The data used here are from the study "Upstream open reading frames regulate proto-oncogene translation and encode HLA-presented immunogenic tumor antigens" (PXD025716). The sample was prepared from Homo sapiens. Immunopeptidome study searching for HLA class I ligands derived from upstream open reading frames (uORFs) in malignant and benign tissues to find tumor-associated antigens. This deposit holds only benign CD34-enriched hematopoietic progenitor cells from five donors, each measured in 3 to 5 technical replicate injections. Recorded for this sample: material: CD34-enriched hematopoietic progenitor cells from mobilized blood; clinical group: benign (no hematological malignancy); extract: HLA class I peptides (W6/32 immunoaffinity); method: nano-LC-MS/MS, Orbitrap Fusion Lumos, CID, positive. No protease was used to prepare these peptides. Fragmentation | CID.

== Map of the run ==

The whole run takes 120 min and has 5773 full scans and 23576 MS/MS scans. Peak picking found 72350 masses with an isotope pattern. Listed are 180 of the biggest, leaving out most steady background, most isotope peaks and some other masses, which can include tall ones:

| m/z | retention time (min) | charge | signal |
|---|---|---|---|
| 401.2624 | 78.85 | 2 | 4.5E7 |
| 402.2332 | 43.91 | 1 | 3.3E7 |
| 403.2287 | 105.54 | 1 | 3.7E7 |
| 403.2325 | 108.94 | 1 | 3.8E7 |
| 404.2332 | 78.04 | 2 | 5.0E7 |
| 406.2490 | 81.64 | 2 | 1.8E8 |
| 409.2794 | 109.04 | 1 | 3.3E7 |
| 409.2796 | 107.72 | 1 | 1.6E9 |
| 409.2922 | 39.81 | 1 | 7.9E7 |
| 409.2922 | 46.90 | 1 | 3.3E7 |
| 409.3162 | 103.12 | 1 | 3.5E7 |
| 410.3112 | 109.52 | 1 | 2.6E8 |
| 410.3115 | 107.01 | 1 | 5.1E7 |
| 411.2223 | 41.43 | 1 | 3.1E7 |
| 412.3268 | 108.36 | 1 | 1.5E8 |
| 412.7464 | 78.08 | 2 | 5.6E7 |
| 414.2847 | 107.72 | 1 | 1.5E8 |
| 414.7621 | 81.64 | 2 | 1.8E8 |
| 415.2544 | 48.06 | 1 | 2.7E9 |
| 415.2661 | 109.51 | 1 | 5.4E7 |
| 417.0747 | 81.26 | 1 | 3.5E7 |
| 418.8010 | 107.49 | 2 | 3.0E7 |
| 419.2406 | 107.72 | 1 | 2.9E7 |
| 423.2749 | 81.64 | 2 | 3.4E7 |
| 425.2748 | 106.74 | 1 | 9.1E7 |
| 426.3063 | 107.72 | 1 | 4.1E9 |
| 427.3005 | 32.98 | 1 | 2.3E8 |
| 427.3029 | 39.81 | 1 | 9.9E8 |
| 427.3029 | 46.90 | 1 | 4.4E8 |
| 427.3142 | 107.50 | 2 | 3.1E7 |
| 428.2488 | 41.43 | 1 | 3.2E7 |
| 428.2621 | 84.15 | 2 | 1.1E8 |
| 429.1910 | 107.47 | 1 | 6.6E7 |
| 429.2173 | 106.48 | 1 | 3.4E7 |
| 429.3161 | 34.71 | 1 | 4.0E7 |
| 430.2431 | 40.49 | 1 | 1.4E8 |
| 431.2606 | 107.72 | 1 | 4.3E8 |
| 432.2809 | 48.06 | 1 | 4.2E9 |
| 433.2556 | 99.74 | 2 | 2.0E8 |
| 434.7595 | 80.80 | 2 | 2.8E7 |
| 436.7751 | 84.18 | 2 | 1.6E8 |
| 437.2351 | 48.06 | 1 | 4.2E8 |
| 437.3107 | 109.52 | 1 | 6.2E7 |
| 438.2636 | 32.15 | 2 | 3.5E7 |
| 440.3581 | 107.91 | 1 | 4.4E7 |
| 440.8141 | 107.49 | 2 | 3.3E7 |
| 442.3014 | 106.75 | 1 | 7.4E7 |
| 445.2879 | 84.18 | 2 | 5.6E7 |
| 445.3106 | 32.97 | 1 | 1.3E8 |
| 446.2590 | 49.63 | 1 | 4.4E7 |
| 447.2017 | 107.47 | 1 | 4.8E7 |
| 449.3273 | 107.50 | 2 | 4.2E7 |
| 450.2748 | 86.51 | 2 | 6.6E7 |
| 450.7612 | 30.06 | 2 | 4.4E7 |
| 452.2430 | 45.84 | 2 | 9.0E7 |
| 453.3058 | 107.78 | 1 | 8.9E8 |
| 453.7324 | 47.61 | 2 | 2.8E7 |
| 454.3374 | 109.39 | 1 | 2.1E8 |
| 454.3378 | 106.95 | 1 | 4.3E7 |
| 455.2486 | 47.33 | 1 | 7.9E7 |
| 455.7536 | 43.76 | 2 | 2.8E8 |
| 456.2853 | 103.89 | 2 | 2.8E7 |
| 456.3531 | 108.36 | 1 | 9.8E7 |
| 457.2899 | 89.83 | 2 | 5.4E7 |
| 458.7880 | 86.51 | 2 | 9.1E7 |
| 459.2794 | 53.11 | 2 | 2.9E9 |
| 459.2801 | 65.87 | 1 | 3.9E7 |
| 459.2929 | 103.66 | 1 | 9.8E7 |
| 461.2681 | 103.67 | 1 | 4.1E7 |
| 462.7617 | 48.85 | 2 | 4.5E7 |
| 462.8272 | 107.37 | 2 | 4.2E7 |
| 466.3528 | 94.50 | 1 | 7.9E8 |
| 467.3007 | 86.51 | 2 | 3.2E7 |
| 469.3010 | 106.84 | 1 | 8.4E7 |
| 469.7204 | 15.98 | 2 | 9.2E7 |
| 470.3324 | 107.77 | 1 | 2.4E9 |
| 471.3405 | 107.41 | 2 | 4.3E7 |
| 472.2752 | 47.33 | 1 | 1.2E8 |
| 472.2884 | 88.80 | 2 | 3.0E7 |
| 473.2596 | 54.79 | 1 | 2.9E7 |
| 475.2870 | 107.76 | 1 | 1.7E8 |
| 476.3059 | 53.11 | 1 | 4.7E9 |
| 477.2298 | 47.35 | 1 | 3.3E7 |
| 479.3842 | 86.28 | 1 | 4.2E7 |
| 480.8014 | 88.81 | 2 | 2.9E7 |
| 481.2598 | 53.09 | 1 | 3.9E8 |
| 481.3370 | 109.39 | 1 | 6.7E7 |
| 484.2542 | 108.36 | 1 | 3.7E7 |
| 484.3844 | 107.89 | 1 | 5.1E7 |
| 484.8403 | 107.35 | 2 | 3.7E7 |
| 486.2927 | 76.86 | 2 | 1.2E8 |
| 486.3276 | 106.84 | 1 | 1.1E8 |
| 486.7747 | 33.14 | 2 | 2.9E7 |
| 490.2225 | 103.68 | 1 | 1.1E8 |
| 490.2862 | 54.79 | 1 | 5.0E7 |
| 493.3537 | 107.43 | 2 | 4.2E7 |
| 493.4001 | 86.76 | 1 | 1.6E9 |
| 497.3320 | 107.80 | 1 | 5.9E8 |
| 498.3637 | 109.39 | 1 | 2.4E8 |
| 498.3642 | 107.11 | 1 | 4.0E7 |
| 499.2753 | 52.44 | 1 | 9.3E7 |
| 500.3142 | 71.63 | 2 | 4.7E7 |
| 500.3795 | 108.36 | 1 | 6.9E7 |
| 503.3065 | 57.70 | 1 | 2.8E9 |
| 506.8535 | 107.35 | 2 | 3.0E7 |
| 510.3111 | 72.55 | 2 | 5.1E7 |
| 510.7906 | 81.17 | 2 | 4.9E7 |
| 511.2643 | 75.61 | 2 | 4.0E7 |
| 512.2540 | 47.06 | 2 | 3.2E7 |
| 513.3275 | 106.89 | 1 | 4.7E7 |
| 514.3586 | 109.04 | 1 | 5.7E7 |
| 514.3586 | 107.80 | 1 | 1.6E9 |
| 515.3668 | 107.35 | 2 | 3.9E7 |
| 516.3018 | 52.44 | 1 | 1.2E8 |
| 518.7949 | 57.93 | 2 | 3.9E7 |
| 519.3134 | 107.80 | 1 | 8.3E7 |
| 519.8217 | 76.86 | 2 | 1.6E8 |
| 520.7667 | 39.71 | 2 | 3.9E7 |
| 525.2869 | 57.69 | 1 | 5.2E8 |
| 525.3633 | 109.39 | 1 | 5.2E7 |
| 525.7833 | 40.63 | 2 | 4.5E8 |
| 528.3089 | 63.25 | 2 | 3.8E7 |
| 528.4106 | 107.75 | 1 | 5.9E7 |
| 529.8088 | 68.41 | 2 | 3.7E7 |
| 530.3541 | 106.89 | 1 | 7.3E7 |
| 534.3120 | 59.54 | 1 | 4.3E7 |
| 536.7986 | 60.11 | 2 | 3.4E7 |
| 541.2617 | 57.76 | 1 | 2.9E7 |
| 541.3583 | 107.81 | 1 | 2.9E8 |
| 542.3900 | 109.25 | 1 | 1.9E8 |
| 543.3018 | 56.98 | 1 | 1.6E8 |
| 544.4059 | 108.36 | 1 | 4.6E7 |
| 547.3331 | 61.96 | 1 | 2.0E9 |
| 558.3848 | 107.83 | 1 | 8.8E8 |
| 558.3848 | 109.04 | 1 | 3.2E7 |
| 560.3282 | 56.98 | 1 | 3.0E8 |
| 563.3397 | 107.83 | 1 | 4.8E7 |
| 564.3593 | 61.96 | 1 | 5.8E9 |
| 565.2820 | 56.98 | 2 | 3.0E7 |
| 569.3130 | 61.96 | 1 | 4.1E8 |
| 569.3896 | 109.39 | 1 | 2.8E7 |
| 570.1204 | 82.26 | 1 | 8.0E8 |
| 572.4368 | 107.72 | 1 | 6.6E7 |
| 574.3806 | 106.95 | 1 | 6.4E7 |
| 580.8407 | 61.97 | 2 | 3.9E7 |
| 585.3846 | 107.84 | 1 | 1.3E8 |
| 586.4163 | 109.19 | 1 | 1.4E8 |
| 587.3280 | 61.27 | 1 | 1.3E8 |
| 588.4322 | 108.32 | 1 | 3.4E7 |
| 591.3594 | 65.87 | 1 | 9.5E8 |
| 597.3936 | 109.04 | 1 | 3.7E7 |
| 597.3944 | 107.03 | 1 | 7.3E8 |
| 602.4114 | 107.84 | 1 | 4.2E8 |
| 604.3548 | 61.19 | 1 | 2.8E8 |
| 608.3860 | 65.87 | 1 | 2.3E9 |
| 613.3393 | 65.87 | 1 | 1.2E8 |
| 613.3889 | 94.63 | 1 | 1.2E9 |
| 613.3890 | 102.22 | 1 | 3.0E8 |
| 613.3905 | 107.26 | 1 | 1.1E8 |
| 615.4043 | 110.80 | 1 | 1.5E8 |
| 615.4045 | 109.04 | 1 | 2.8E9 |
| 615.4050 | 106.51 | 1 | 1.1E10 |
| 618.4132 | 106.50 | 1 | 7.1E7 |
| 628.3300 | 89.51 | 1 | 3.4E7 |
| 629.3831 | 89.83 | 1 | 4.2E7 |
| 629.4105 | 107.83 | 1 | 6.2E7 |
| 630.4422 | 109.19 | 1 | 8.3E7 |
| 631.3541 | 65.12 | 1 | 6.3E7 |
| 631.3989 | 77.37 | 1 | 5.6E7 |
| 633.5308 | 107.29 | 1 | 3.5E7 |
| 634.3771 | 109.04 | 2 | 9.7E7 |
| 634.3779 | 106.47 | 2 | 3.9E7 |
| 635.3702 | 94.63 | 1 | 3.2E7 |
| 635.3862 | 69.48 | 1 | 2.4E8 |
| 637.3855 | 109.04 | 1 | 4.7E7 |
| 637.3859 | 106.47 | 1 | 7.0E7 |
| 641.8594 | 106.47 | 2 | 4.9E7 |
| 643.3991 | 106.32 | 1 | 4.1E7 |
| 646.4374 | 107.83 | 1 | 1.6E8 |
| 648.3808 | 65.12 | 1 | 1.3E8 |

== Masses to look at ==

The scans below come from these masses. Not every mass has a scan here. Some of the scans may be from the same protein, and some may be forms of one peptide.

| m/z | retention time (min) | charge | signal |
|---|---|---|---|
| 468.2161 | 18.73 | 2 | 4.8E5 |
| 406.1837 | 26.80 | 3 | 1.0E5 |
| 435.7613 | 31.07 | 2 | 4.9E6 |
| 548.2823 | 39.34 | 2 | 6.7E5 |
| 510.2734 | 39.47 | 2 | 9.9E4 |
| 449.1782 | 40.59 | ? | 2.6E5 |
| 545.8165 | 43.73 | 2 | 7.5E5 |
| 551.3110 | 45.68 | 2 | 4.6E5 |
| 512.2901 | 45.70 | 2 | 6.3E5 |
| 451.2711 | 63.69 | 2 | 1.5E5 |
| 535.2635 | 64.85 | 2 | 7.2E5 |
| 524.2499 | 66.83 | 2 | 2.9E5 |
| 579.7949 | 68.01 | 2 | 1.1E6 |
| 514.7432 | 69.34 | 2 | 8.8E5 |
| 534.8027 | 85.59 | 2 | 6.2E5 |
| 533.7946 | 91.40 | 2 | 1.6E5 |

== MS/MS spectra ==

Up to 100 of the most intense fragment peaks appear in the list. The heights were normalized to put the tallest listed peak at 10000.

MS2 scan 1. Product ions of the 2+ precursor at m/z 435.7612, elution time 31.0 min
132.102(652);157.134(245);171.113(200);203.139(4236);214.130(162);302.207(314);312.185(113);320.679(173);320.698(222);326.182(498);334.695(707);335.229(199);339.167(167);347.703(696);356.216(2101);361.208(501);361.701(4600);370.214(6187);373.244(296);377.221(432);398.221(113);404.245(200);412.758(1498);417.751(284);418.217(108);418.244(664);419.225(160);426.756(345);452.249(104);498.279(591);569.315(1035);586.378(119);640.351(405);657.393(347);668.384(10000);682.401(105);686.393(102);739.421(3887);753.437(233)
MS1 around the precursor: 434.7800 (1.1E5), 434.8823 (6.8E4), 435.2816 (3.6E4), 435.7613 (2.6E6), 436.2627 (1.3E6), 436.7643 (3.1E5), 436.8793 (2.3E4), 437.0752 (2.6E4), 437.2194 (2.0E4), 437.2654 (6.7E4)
Leading candidate: GRVGQAVAL (98%)
Peak identities:
132.10,y1
171.11,int(AV)
203.14,y2
214.13,b2
302.21,y3
326.18,b7-NH3^2
334.70,b7^2
361.21,b8-H2O^2
361.70,b8-NH3^2
373.24,y4
426.76,precursor-H2O^2
498.28,b5
569.32,b6
657.39,y7
668.38,b7
739.42,b8

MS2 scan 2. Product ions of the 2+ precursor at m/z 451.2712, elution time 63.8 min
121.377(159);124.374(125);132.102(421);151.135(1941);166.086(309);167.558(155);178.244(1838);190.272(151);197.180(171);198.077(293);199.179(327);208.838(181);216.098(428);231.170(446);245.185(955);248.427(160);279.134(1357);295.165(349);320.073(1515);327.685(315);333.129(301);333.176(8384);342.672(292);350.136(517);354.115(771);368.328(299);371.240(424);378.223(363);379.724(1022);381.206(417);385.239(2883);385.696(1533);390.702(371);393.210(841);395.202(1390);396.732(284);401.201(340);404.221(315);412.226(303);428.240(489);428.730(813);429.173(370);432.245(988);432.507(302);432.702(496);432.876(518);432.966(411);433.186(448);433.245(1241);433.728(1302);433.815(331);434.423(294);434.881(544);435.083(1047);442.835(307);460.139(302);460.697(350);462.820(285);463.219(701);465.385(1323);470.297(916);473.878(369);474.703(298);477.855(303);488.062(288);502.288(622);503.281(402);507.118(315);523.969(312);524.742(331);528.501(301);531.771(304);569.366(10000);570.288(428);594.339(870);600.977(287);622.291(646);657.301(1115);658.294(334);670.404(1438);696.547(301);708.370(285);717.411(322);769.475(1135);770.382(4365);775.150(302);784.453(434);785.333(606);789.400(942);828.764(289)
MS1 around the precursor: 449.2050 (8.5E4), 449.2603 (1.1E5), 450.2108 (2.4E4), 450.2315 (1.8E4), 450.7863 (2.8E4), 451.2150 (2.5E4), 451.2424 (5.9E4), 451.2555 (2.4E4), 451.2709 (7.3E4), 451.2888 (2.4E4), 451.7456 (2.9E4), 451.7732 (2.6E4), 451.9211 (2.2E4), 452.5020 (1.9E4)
Leading candidate: ALLTAVTNV (99%)
Peak identities:
333.18,y3
432.25,y4
470.30,b5
503.28,y5
569.37,b6
717.41,y7
784.45,b8

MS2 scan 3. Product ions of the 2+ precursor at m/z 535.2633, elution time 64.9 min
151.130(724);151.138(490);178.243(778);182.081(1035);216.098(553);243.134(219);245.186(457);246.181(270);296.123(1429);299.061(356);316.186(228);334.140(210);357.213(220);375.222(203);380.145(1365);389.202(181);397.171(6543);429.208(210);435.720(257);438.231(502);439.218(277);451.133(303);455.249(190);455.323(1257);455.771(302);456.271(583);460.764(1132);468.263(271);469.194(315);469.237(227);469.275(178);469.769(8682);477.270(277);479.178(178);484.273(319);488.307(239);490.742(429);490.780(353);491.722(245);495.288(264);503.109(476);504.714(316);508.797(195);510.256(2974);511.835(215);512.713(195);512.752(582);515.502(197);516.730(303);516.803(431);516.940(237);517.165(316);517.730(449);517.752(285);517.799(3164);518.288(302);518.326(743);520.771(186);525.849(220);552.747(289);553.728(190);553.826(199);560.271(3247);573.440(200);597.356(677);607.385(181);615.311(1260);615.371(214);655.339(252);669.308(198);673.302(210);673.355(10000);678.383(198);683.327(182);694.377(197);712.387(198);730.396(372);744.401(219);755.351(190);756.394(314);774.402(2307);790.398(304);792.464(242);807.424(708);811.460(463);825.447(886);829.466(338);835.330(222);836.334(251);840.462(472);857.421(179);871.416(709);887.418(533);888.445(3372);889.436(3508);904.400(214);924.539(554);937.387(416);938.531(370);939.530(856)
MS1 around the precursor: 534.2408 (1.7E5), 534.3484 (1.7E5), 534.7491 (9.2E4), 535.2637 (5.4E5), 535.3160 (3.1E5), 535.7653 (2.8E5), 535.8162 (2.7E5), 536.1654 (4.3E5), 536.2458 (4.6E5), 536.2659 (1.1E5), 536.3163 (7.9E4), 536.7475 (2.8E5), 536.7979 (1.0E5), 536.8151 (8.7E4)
Leading candidate: YPDALITNY (99%)
Peak identities:
182.08,y1
216.10,int(TN)
296.12,y2
380.15,y3-NH3
397.17,y3
510.26,y4
560.27,b5
655.34,b6-H2O
673.36,b6
694.38,y6
756.39,b7-H2O
774.40,b7
871.42,b8-NH3
888.45,b8
889.44,y8-NH3

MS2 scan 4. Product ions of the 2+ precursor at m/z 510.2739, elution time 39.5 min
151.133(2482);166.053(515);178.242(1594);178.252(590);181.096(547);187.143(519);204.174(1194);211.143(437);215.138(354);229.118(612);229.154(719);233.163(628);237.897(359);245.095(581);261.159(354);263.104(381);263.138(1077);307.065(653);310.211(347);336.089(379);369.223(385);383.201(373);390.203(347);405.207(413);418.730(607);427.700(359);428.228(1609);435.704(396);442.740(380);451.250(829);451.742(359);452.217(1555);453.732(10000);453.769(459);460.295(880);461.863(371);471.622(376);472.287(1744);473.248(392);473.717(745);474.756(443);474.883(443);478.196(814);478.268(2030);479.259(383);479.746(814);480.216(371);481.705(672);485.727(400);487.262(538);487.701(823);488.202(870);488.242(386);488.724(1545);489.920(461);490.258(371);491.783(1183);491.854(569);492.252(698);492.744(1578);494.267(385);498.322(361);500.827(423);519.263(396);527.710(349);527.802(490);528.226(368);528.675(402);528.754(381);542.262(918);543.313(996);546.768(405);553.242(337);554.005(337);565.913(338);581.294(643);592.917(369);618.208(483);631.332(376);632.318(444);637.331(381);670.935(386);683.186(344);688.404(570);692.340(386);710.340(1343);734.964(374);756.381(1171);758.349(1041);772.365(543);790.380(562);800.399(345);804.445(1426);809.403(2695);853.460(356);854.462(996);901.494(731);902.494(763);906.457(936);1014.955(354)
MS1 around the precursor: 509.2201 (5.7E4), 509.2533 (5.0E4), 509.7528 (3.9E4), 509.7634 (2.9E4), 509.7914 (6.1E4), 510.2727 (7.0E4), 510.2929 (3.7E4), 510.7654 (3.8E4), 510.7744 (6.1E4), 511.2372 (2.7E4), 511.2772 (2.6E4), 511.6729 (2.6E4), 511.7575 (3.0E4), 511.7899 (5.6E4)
Leading candidate: LPVEKASEF (99%)
Peak identities:
211.14,b2
310.21,b3
405.21,y7^2
418.73,b8-H2O^2
453.73,y8^2
581.29,y5
710.34,y6
809.40,y7
854.46,b8
906.46,y8

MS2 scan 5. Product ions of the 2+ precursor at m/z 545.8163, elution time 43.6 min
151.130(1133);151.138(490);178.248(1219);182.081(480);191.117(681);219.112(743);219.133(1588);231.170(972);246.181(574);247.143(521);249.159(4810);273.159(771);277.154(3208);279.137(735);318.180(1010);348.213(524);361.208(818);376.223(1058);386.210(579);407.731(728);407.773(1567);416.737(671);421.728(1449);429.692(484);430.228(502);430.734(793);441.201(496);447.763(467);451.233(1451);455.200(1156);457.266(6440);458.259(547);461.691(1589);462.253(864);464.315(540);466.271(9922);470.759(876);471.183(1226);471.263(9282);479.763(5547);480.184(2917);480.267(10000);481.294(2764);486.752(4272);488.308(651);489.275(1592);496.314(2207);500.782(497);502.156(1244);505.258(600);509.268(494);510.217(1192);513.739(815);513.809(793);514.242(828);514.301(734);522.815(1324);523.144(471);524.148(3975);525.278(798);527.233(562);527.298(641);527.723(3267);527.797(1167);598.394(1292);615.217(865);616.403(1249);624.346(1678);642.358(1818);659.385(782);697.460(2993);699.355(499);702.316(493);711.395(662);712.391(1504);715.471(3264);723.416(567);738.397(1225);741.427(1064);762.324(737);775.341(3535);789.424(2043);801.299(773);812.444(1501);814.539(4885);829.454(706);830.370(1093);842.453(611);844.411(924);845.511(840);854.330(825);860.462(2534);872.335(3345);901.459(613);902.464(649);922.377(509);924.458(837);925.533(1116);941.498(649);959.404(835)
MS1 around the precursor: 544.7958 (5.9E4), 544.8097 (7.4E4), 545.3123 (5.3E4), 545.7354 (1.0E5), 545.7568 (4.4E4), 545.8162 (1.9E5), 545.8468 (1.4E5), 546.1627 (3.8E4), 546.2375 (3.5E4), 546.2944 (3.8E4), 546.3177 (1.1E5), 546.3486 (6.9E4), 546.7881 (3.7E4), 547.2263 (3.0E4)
Leading candidate: EREKVFAVL (99%)
Peak identities:
231.17,y2
318.18,int(VFA)
386.21,b6-H2O^2
421.73,b7-H2O^2
430.73,b7^2
471.26,b8-H2O^2
480.27,b8^2
481.29,y8^2
525.28,b4-H2O
624.35,b5-H2O
642.36,b5
789.42,b6
842.45,b7-H2O
860.46,b7
Probable second peptide in the scan: YLVVKIEKV (2+, m/z 545.85): y2 246.18, b2 277.15, b3 376.22, y4 488.31, y5 616.40, y6 715.47, y7 814.54, b7 845.51

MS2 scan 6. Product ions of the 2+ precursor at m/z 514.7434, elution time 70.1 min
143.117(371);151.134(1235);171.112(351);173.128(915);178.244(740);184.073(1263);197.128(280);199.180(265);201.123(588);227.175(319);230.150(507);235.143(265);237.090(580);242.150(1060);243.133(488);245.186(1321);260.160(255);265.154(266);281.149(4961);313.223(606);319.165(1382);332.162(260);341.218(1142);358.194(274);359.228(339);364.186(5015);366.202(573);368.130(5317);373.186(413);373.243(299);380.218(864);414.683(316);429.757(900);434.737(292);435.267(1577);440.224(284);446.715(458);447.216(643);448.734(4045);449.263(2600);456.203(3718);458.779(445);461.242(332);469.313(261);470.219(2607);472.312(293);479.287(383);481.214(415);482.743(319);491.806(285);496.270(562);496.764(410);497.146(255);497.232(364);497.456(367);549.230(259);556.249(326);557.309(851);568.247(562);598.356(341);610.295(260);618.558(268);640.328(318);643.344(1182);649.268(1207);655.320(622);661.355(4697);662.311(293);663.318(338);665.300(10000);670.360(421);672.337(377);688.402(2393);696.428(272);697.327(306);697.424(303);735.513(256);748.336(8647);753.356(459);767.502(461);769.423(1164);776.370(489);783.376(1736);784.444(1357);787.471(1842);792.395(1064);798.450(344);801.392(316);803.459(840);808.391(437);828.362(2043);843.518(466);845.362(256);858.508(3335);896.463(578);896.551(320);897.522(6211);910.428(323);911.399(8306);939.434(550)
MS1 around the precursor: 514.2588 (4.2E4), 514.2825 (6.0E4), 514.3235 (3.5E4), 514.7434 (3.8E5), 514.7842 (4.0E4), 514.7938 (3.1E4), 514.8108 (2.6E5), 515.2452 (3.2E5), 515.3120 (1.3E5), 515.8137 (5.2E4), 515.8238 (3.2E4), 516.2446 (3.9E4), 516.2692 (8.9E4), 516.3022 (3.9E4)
Leading candidate: SLYPSIMM[Oxidation]A (95%)
Peak identities:
173.13,a2
201.12,b2
237.09,y2
332.16,int(SIM)
364.19,b3
368.13,y3
461.24,b4
481.21,y4
482.74,precursor-CH4SO^2
568.25,y5
643.34,b6-H2O
661.36,b6
665.30,y6
792.40,b7
828.36,y7
939.43,b8
Probable second peptide in the scan: GLAVKEWLL (2+, m/z 514.81): b2 171.11, b3 242.15, y2 245.19, b4 341.22, b5 469.31, b6 598.36, y5 688.40, y6 787.47, y7 858.51, b8 897.52

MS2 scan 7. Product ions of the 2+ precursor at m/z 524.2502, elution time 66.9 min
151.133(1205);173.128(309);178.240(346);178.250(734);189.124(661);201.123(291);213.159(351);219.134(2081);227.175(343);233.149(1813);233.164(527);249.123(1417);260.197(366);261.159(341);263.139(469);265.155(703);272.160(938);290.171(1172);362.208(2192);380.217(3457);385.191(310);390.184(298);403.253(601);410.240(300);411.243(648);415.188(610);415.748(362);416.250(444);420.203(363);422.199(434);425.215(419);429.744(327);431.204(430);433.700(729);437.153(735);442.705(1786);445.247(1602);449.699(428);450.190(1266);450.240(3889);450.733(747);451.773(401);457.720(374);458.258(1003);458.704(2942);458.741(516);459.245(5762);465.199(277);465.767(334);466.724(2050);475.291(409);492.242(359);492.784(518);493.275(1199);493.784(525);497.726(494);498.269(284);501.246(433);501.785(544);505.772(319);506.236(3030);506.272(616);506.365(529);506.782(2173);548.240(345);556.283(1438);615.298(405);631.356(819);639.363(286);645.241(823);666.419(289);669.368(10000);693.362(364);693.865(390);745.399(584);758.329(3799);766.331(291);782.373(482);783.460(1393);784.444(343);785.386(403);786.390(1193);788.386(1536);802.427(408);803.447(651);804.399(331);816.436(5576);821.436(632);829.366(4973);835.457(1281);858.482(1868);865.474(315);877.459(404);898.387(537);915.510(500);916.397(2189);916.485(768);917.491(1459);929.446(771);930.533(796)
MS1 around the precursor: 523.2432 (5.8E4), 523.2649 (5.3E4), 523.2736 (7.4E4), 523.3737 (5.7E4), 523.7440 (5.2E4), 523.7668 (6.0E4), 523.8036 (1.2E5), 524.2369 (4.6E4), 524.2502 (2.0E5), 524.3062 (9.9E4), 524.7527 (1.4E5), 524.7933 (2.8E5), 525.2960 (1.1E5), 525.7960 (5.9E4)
Leading candidate: DHMNFIASL (98%)
Peak identities:
201.12,y2-H2O
219.13,y2
272.16,y3-H2O
290.17,y3
403.25,y4
415.19,b7^2
449.70,b8-H2O^2
450.19,b8-NH3^2
458.70,b8^2
645.24,b5
758.33,b6
829.37,b7
898.39,b8-H2O
916.40,b8

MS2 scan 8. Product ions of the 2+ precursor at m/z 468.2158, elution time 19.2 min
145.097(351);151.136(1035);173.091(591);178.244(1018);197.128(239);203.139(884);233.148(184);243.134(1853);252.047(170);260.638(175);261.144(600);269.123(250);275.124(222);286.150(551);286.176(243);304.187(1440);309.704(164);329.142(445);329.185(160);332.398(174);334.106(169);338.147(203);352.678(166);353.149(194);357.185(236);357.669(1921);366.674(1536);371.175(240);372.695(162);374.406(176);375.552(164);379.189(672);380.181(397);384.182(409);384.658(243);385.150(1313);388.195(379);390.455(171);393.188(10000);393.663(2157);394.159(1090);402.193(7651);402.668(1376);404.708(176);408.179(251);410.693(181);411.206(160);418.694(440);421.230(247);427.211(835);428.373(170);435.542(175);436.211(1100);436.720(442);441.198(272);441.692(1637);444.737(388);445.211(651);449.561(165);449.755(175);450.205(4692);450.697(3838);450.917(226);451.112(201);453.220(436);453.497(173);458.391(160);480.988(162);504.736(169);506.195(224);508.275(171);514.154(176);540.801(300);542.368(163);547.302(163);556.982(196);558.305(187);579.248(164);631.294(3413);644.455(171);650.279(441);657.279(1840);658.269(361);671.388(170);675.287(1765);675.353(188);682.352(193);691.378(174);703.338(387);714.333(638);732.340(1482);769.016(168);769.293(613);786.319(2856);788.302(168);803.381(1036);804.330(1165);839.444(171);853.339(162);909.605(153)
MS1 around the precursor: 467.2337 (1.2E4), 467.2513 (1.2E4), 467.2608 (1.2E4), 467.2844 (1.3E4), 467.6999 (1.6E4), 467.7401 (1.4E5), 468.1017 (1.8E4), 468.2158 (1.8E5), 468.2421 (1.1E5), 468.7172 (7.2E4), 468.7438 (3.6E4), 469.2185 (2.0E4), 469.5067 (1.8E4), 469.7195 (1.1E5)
Leading candidate: ERANGM[Oxidation]EL (98%)
Peak identities:
243.13,y2-H2O
261.14,y2
269.12,b2-NH3
286.15,b2
329.14,b6-H2O^2
334.11,int(GM[Oxidation]E)
338.15,b6^2
357.19,b3
393.66,b7-H2O^2
394.16,b7-NH3^2
402.67,b7^2
408.18,y3
453.22,b4-H2O
579.25,y5
650.28,y6
657.28,b6-H2O
675.29,b6
786.32,b7-H2O
804.33,b7
Probable second peptide in the scan: HHEAGVTAL (2+, m/z 467.74): y2 203.14, b2 275.12, y3 304.19, b6 631.29, b7 732.34, b8 803.38

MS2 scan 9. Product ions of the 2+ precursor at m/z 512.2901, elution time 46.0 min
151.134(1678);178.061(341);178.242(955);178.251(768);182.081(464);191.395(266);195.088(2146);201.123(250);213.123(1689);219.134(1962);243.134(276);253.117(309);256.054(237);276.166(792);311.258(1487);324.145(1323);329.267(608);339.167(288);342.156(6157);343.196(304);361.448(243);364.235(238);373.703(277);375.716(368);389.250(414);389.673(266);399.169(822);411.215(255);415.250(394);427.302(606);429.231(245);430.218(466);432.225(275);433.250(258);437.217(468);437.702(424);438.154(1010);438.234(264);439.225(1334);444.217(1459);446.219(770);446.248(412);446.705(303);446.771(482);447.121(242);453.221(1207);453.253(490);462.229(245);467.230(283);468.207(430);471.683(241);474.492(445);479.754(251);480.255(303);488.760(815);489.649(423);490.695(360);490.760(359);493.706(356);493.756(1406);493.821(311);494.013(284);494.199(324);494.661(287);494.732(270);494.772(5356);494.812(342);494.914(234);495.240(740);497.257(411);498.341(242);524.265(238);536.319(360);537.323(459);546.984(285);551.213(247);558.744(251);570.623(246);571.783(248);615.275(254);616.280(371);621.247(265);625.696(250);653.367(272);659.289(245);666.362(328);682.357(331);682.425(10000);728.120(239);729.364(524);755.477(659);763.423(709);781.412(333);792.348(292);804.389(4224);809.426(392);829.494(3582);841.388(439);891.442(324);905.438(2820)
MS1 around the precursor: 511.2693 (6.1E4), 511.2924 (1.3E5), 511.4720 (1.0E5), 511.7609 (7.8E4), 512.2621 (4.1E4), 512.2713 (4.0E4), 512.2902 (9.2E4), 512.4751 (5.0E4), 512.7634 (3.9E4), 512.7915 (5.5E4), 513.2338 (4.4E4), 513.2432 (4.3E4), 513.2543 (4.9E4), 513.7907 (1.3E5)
Leading candidate: GHFPSPIRL (90%)
Peak identities:
195.09,b2
324.15,b3-H2O
342.16,b3
415.25,y7^2
438.23,b8-NH3^2
498.34,y4
682.43,y6
829.49,y7

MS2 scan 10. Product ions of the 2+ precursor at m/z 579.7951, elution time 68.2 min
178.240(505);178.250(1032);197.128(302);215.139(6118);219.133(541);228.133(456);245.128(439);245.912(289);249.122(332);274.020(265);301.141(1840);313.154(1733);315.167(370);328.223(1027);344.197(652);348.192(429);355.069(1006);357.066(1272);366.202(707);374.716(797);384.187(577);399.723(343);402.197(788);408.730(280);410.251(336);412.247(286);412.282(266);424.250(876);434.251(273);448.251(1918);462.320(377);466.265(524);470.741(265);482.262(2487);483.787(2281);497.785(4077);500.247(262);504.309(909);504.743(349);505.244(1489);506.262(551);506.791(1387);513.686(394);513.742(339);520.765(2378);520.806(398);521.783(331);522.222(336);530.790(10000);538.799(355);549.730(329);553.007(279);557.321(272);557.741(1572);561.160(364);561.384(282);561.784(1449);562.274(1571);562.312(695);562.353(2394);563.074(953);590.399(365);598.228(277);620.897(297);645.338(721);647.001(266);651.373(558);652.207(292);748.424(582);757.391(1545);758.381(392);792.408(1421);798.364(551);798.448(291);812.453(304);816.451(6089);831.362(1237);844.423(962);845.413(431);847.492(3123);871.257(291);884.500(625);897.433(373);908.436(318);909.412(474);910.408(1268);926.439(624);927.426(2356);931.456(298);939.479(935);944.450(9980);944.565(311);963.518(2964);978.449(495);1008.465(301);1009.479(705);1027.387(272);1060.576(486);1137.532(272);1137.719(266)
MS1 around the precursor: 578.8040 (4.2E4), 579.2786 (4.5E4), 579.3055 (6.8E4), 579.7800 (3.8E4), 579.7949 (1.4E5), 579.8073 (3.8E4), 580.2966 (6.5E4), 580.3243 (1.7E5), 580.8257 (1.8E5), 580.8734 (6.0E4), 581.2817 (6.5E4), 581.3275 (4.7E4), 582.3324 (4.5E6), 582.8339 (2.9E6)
Leading candidate: NLSSPSNMLPV (99%)
Peak identities:
197.13,y2-H2O
215.14,y2
228.13,b2
315.17,b3
328.22,y3
384.19,b4-H2O
402.20,b4
757.39,y7
831.36,b8
844.42,y8
926.44,b9-H2O
927.43,b9-NH3
931.46,y9
944.45,b9

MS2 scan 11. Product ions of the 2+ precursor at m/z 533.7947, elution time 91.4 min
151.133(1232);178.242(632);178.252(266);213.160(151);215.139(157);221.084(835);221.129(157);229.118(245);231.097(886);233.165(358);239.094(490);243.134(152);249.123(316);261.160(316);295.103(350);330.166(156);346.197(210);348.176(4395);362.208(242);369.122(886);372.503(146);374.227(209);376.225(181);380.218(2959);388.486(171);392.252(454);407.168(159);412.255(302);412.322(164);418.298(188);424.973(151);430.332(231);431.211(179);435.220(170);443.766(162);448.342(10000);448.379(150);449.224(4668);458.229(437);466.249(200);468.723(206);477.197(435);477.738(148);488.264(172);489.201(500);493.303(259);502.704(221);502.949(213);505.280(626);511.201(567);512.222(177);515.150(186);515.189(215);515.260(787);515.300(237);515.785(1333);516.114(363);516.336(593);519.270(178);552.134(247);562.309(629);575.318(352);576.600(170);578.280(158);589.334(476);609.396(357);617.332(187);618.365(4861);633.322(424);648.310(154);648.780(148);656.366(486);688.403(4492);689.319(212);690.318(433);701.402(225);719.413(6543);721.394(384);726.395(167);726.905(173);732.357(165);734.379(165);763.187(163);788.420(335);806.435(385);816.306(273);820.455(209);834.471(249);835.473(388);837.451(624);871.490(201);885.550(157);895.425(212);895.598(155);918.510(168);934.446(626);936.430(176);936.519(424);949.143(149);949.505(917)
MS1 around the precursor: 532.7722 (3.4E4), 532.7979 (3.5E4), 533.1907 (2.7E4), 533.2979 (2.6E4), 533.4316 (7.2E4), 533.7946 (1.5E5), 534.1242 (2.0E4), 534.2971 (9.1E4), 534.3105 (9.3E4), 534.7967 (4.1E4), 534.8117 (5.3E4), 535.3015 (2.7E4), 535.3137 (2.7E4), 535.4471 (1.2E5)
Leading candidate: FLPFLTTEV (99%)
Peak identities:
229.12,y2-H2O
233.17,a2
261.16,b2
330.17,y3-H2O
348.18,y3
362.21,int(FLT)
431.21,y4-H2O
449.22,y4
505.28,b4
562.31,y5
618.37,b5
701.40,b6-H2O
719.41,b6
788.42,y7-H2O
806.44,y7
820.46,b7
949.51,b8
Probable second peptide in the scan: VLAQYIFTL (2+, m/z 534.31): b2 213.16, y3 380.22, b4 412.26, y4 493.30, b5 575.32, y5 656.37, b6 688.40, b7 835.47, b8 936.52

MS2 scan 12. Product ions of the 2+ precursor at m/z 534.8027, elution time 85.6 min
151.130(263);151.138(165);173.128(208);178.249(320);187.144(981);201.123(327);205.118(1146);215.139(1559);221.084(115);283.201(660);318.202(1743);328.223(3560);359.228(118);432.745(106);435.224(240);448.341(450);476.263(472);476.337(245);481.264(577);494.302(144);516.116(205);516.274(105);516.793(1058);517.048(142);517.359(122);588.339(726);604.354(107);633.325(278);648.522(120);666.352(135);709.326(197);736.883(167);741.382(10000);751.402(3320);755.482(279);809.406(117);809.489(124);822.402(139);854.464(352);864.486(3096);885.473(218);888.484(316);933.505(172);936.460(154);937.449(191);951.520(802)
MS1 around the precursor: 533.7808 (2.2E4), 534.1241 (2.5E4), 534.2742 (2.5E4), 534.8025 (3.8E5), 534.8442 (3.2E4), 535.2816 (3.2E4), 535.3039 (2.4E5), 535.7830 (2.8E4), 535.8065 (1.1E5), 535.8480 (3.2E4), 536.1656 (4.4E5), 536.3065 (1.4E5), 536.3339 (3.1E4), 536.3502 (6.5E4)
Leading candidate: TLIPYYISV (99%)
Peak identities:
173.13,int(IS-CO)
187.14,a2
201.12,int(IS)
205.12,y2
215.14,b2
318.20,y3
328.22,b3
481.26,y4
588.34,b5
741.38,y6
751.40,b6
854.46,y7
864.49,b7
933.51,b8-H2O
951.52,b8

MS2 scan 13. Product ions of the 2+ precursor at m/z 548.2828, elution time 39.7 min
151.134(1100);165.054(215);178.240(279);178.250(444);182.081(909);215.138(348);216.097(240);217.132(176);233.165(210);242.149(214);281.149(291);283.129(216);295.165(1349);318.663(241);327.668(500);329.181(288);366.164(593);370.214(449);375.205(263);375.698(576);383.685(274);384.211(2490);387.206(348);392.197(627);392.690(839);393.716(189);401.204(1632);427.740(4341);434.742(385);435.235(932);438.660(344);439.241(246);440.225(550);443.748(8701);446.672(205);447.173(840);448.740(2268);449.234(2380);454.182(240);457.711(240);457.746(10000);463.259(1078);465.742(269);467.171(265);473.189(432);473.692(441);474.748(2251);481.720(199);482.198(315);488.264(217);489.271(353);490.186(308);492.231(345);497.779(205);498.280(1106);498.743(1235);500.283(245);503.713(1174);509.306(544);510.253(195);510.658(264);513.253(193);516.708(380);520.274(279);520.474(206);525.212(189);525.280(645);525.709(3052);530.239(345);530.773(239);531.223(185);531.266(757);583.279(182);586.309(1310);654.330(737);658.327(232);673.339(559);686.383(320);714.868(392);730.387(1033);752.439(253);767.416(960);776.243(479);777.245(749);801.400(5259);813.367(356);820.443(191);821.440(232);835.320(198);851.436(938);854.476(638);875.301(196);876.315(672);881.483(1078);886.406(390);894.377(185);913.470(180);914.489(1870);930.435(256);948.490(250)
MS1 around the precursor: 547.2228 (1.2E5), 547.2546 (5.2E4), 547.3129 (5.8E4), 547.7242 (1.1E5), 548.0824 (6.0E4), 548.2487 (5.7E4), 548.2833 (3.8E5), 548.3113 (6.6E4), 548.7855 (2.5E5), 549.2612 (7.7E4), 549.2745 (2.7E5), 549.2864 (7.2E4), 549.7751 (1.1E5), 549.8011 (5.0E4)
Leading candidate: FPGRGASQIY (99%)
Peak identities:
182.08,y1
216.10,int(GAS)
217.13,a2
295.17,y2
329.18,int(SQI)
392.20,b8-H2O^2
392.69,b8-NH3^2
401.20,b8^2
439.24,int(PGRGA)
448.74,b9-H2O^2
449.23,b9-NH3^2
457.75,b9^2
465.74,y9-H2O^2
474.75,y9^2
510.25,y4
586.31,b6
673.34,b7
801.40,b8
851.44,y8
914.49,b9
948.49,y9

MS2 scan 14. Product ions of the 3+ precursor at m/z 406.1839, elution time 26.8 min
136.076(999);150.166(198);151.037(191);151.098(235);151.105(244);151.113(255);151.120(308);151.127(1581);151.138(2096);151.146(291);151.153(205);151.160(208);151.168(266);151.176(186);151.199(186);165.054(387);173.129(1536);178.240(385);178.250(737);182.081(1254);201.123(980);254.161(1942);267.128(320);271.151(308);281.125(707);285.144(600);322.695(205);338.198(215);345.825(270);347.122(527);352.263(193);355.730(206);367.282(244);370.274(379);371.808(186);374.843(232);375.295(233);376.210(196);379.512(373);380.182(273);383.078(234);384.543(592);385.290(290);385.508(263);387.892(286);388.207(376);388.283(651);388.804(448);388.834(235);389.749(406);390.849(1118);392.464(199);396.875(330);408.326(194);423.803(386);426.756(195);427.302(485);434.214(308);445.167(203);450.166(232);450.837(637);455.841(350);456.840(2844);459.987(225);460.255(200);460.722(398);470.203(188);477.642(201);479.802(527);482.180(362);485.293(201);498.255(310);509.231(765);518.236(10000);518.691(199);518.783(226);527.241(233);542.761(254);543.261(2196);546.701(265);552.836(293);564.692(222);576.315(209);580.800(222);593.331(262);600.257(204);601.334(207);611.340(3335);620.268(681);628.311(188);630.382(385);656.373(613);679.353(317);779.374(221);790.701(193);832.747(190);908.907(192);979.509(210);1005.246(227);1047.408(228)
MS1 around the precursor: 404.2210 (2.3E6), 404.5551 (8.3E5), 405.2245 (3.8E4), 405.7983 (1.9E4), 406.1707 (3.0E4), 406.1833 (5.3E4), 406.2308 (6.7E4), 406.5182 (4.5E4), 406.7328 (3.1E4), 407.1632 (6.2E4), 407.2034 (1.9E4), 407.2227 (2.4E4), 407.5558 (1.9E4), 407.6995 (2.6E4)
Leading candidate: NRYYSHVDY (95%)
Peak identities:
136.08,immonium Y
182.08,y1
271.15,b2
434.21,b3
460.72,b7^2
509.23,b8-H2O^2
518.24,b8^2
620.27,y5

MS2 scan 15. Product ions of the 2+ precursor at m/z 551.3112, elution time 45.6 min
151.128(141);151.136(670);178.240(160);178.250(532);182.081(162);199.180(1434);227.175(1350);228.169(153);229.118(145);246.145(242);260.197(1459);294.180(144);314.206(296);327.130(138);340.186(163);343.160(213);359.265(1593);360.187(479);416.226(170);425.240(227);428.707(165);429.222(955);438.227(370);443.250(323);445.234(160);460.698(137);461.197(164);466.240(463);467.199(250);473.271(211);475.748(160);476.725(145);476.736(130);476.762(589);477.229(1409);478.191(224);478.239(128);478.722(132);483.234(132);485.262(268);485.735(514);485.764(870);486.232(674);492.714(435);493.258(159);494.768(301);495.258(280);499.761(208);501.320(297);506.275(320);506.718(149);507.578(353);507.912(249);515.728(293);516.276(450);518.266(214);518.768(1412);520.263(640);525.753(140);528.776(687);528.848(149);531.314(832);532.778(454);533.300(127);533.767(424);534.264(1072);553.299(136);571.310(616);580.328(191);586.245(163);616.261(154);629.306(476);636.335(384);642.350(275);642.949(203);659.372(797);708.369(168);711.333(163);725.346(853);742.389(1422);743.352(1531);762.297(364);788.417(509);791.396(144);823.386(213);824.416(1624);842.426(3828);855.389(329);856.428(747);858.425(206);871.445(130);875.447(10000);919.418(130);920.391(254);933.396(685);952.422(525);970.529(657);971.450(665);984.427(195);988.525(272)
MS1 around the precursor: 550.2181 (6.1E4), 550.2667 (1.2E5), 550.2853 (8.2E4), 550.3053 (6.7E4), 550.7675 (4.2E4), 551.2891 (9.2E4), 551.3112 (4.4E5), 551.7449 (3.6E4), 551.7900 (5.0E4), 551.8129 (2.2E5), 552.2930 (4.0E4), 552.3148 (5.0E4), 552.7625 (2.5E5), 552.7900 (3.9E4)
Leading candidate: LLSEQGDVKL (99%)
Peak identities:
199.18,a2
227.18,b2
228.17,int(VK)
260.20,y2
314.21,b3
359.27,y3
425.24,b4-H2O
429.22,y8-H2O^2
438.23,y8^2
443.25,b4
476.76,b9-H2O^2
485.76,b9^2
494.77,y9^2
531.31,y5
553.30,b5-H2O
571.31,b5
642.35,y6-NH3
659.37,y6
725.35,b7-H2O
743.35,b7
788.42,y7
824.42,b8-H2O
842.43,b8
858.43,y8-NH3
875.45,y8
970.53,b9
988.53,y9
Probable second peptide in the scan: NHTIYINNL (2+, m/z 551.29): y2 246.15, y3 360.19, b4 466.24, y4 473.27, b5 629.31, y5 636.34, b6 742.39, b7 856.43

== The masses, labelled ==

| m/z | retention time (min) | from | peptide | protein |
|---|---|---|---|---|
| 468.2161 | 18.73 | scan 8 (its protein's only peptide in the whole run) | ERANGM[Oxidation]EL | TRA2B (or a close relative) (rests on one peptide) |
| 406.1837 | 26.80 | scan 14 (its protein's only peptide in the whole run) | NRYYSHVDY | PPHLN1 (rests on one peptide) |
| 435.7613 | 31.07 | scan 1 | GRVGQAVAL | CTBP1 |
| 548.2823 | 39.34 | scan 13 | FPGRGASQIY | RCC2 |
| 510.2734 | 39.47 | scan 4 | LPVEKASEF | RTTN |
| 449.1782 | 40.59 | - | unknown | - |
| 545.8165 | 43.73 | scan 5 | EREKVFAVL | TRIP11 |
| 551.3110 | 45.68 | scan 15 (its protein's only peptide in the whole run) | LLSEQGDVKL | STK25 (or a close relative) (rests on one peptide) |
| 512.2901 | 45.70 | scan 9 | GHFPSPIRL | POLD1 |
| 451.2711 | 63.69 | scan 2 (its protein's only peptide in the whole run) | ALLTAVTNV | LEMD2 (rests on one peptide) |
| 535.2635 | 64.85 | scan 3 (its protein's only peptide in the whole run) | YPDALITNY | MPV17 (rests on one peptide) |
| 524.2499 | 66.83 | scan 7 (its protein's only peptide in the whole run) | DHMNFIASL | XPO7 (rests on one peptide) |
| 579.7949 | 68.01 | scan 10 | NLSSPSNMLPV | CLINT1 |
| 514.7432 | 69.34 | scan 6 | SLYPSIMM[Oxidation]A | POLD1 |
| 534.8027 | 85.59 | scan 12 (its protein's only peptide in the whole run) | TLIPYYISV | MMRN1 (rests on one peptide) |
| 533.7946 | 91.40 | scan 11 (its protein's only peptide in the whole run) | FLPFLTTEV | SLC50A1 (rests on one peptide) |

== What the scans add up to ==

- Scans 6 and 9: 2 peptides of DNA polymerase delta catalytic subunit (POLD1, P28340). These scans cover residues 605-613 and 784-792 of its 1107 residues.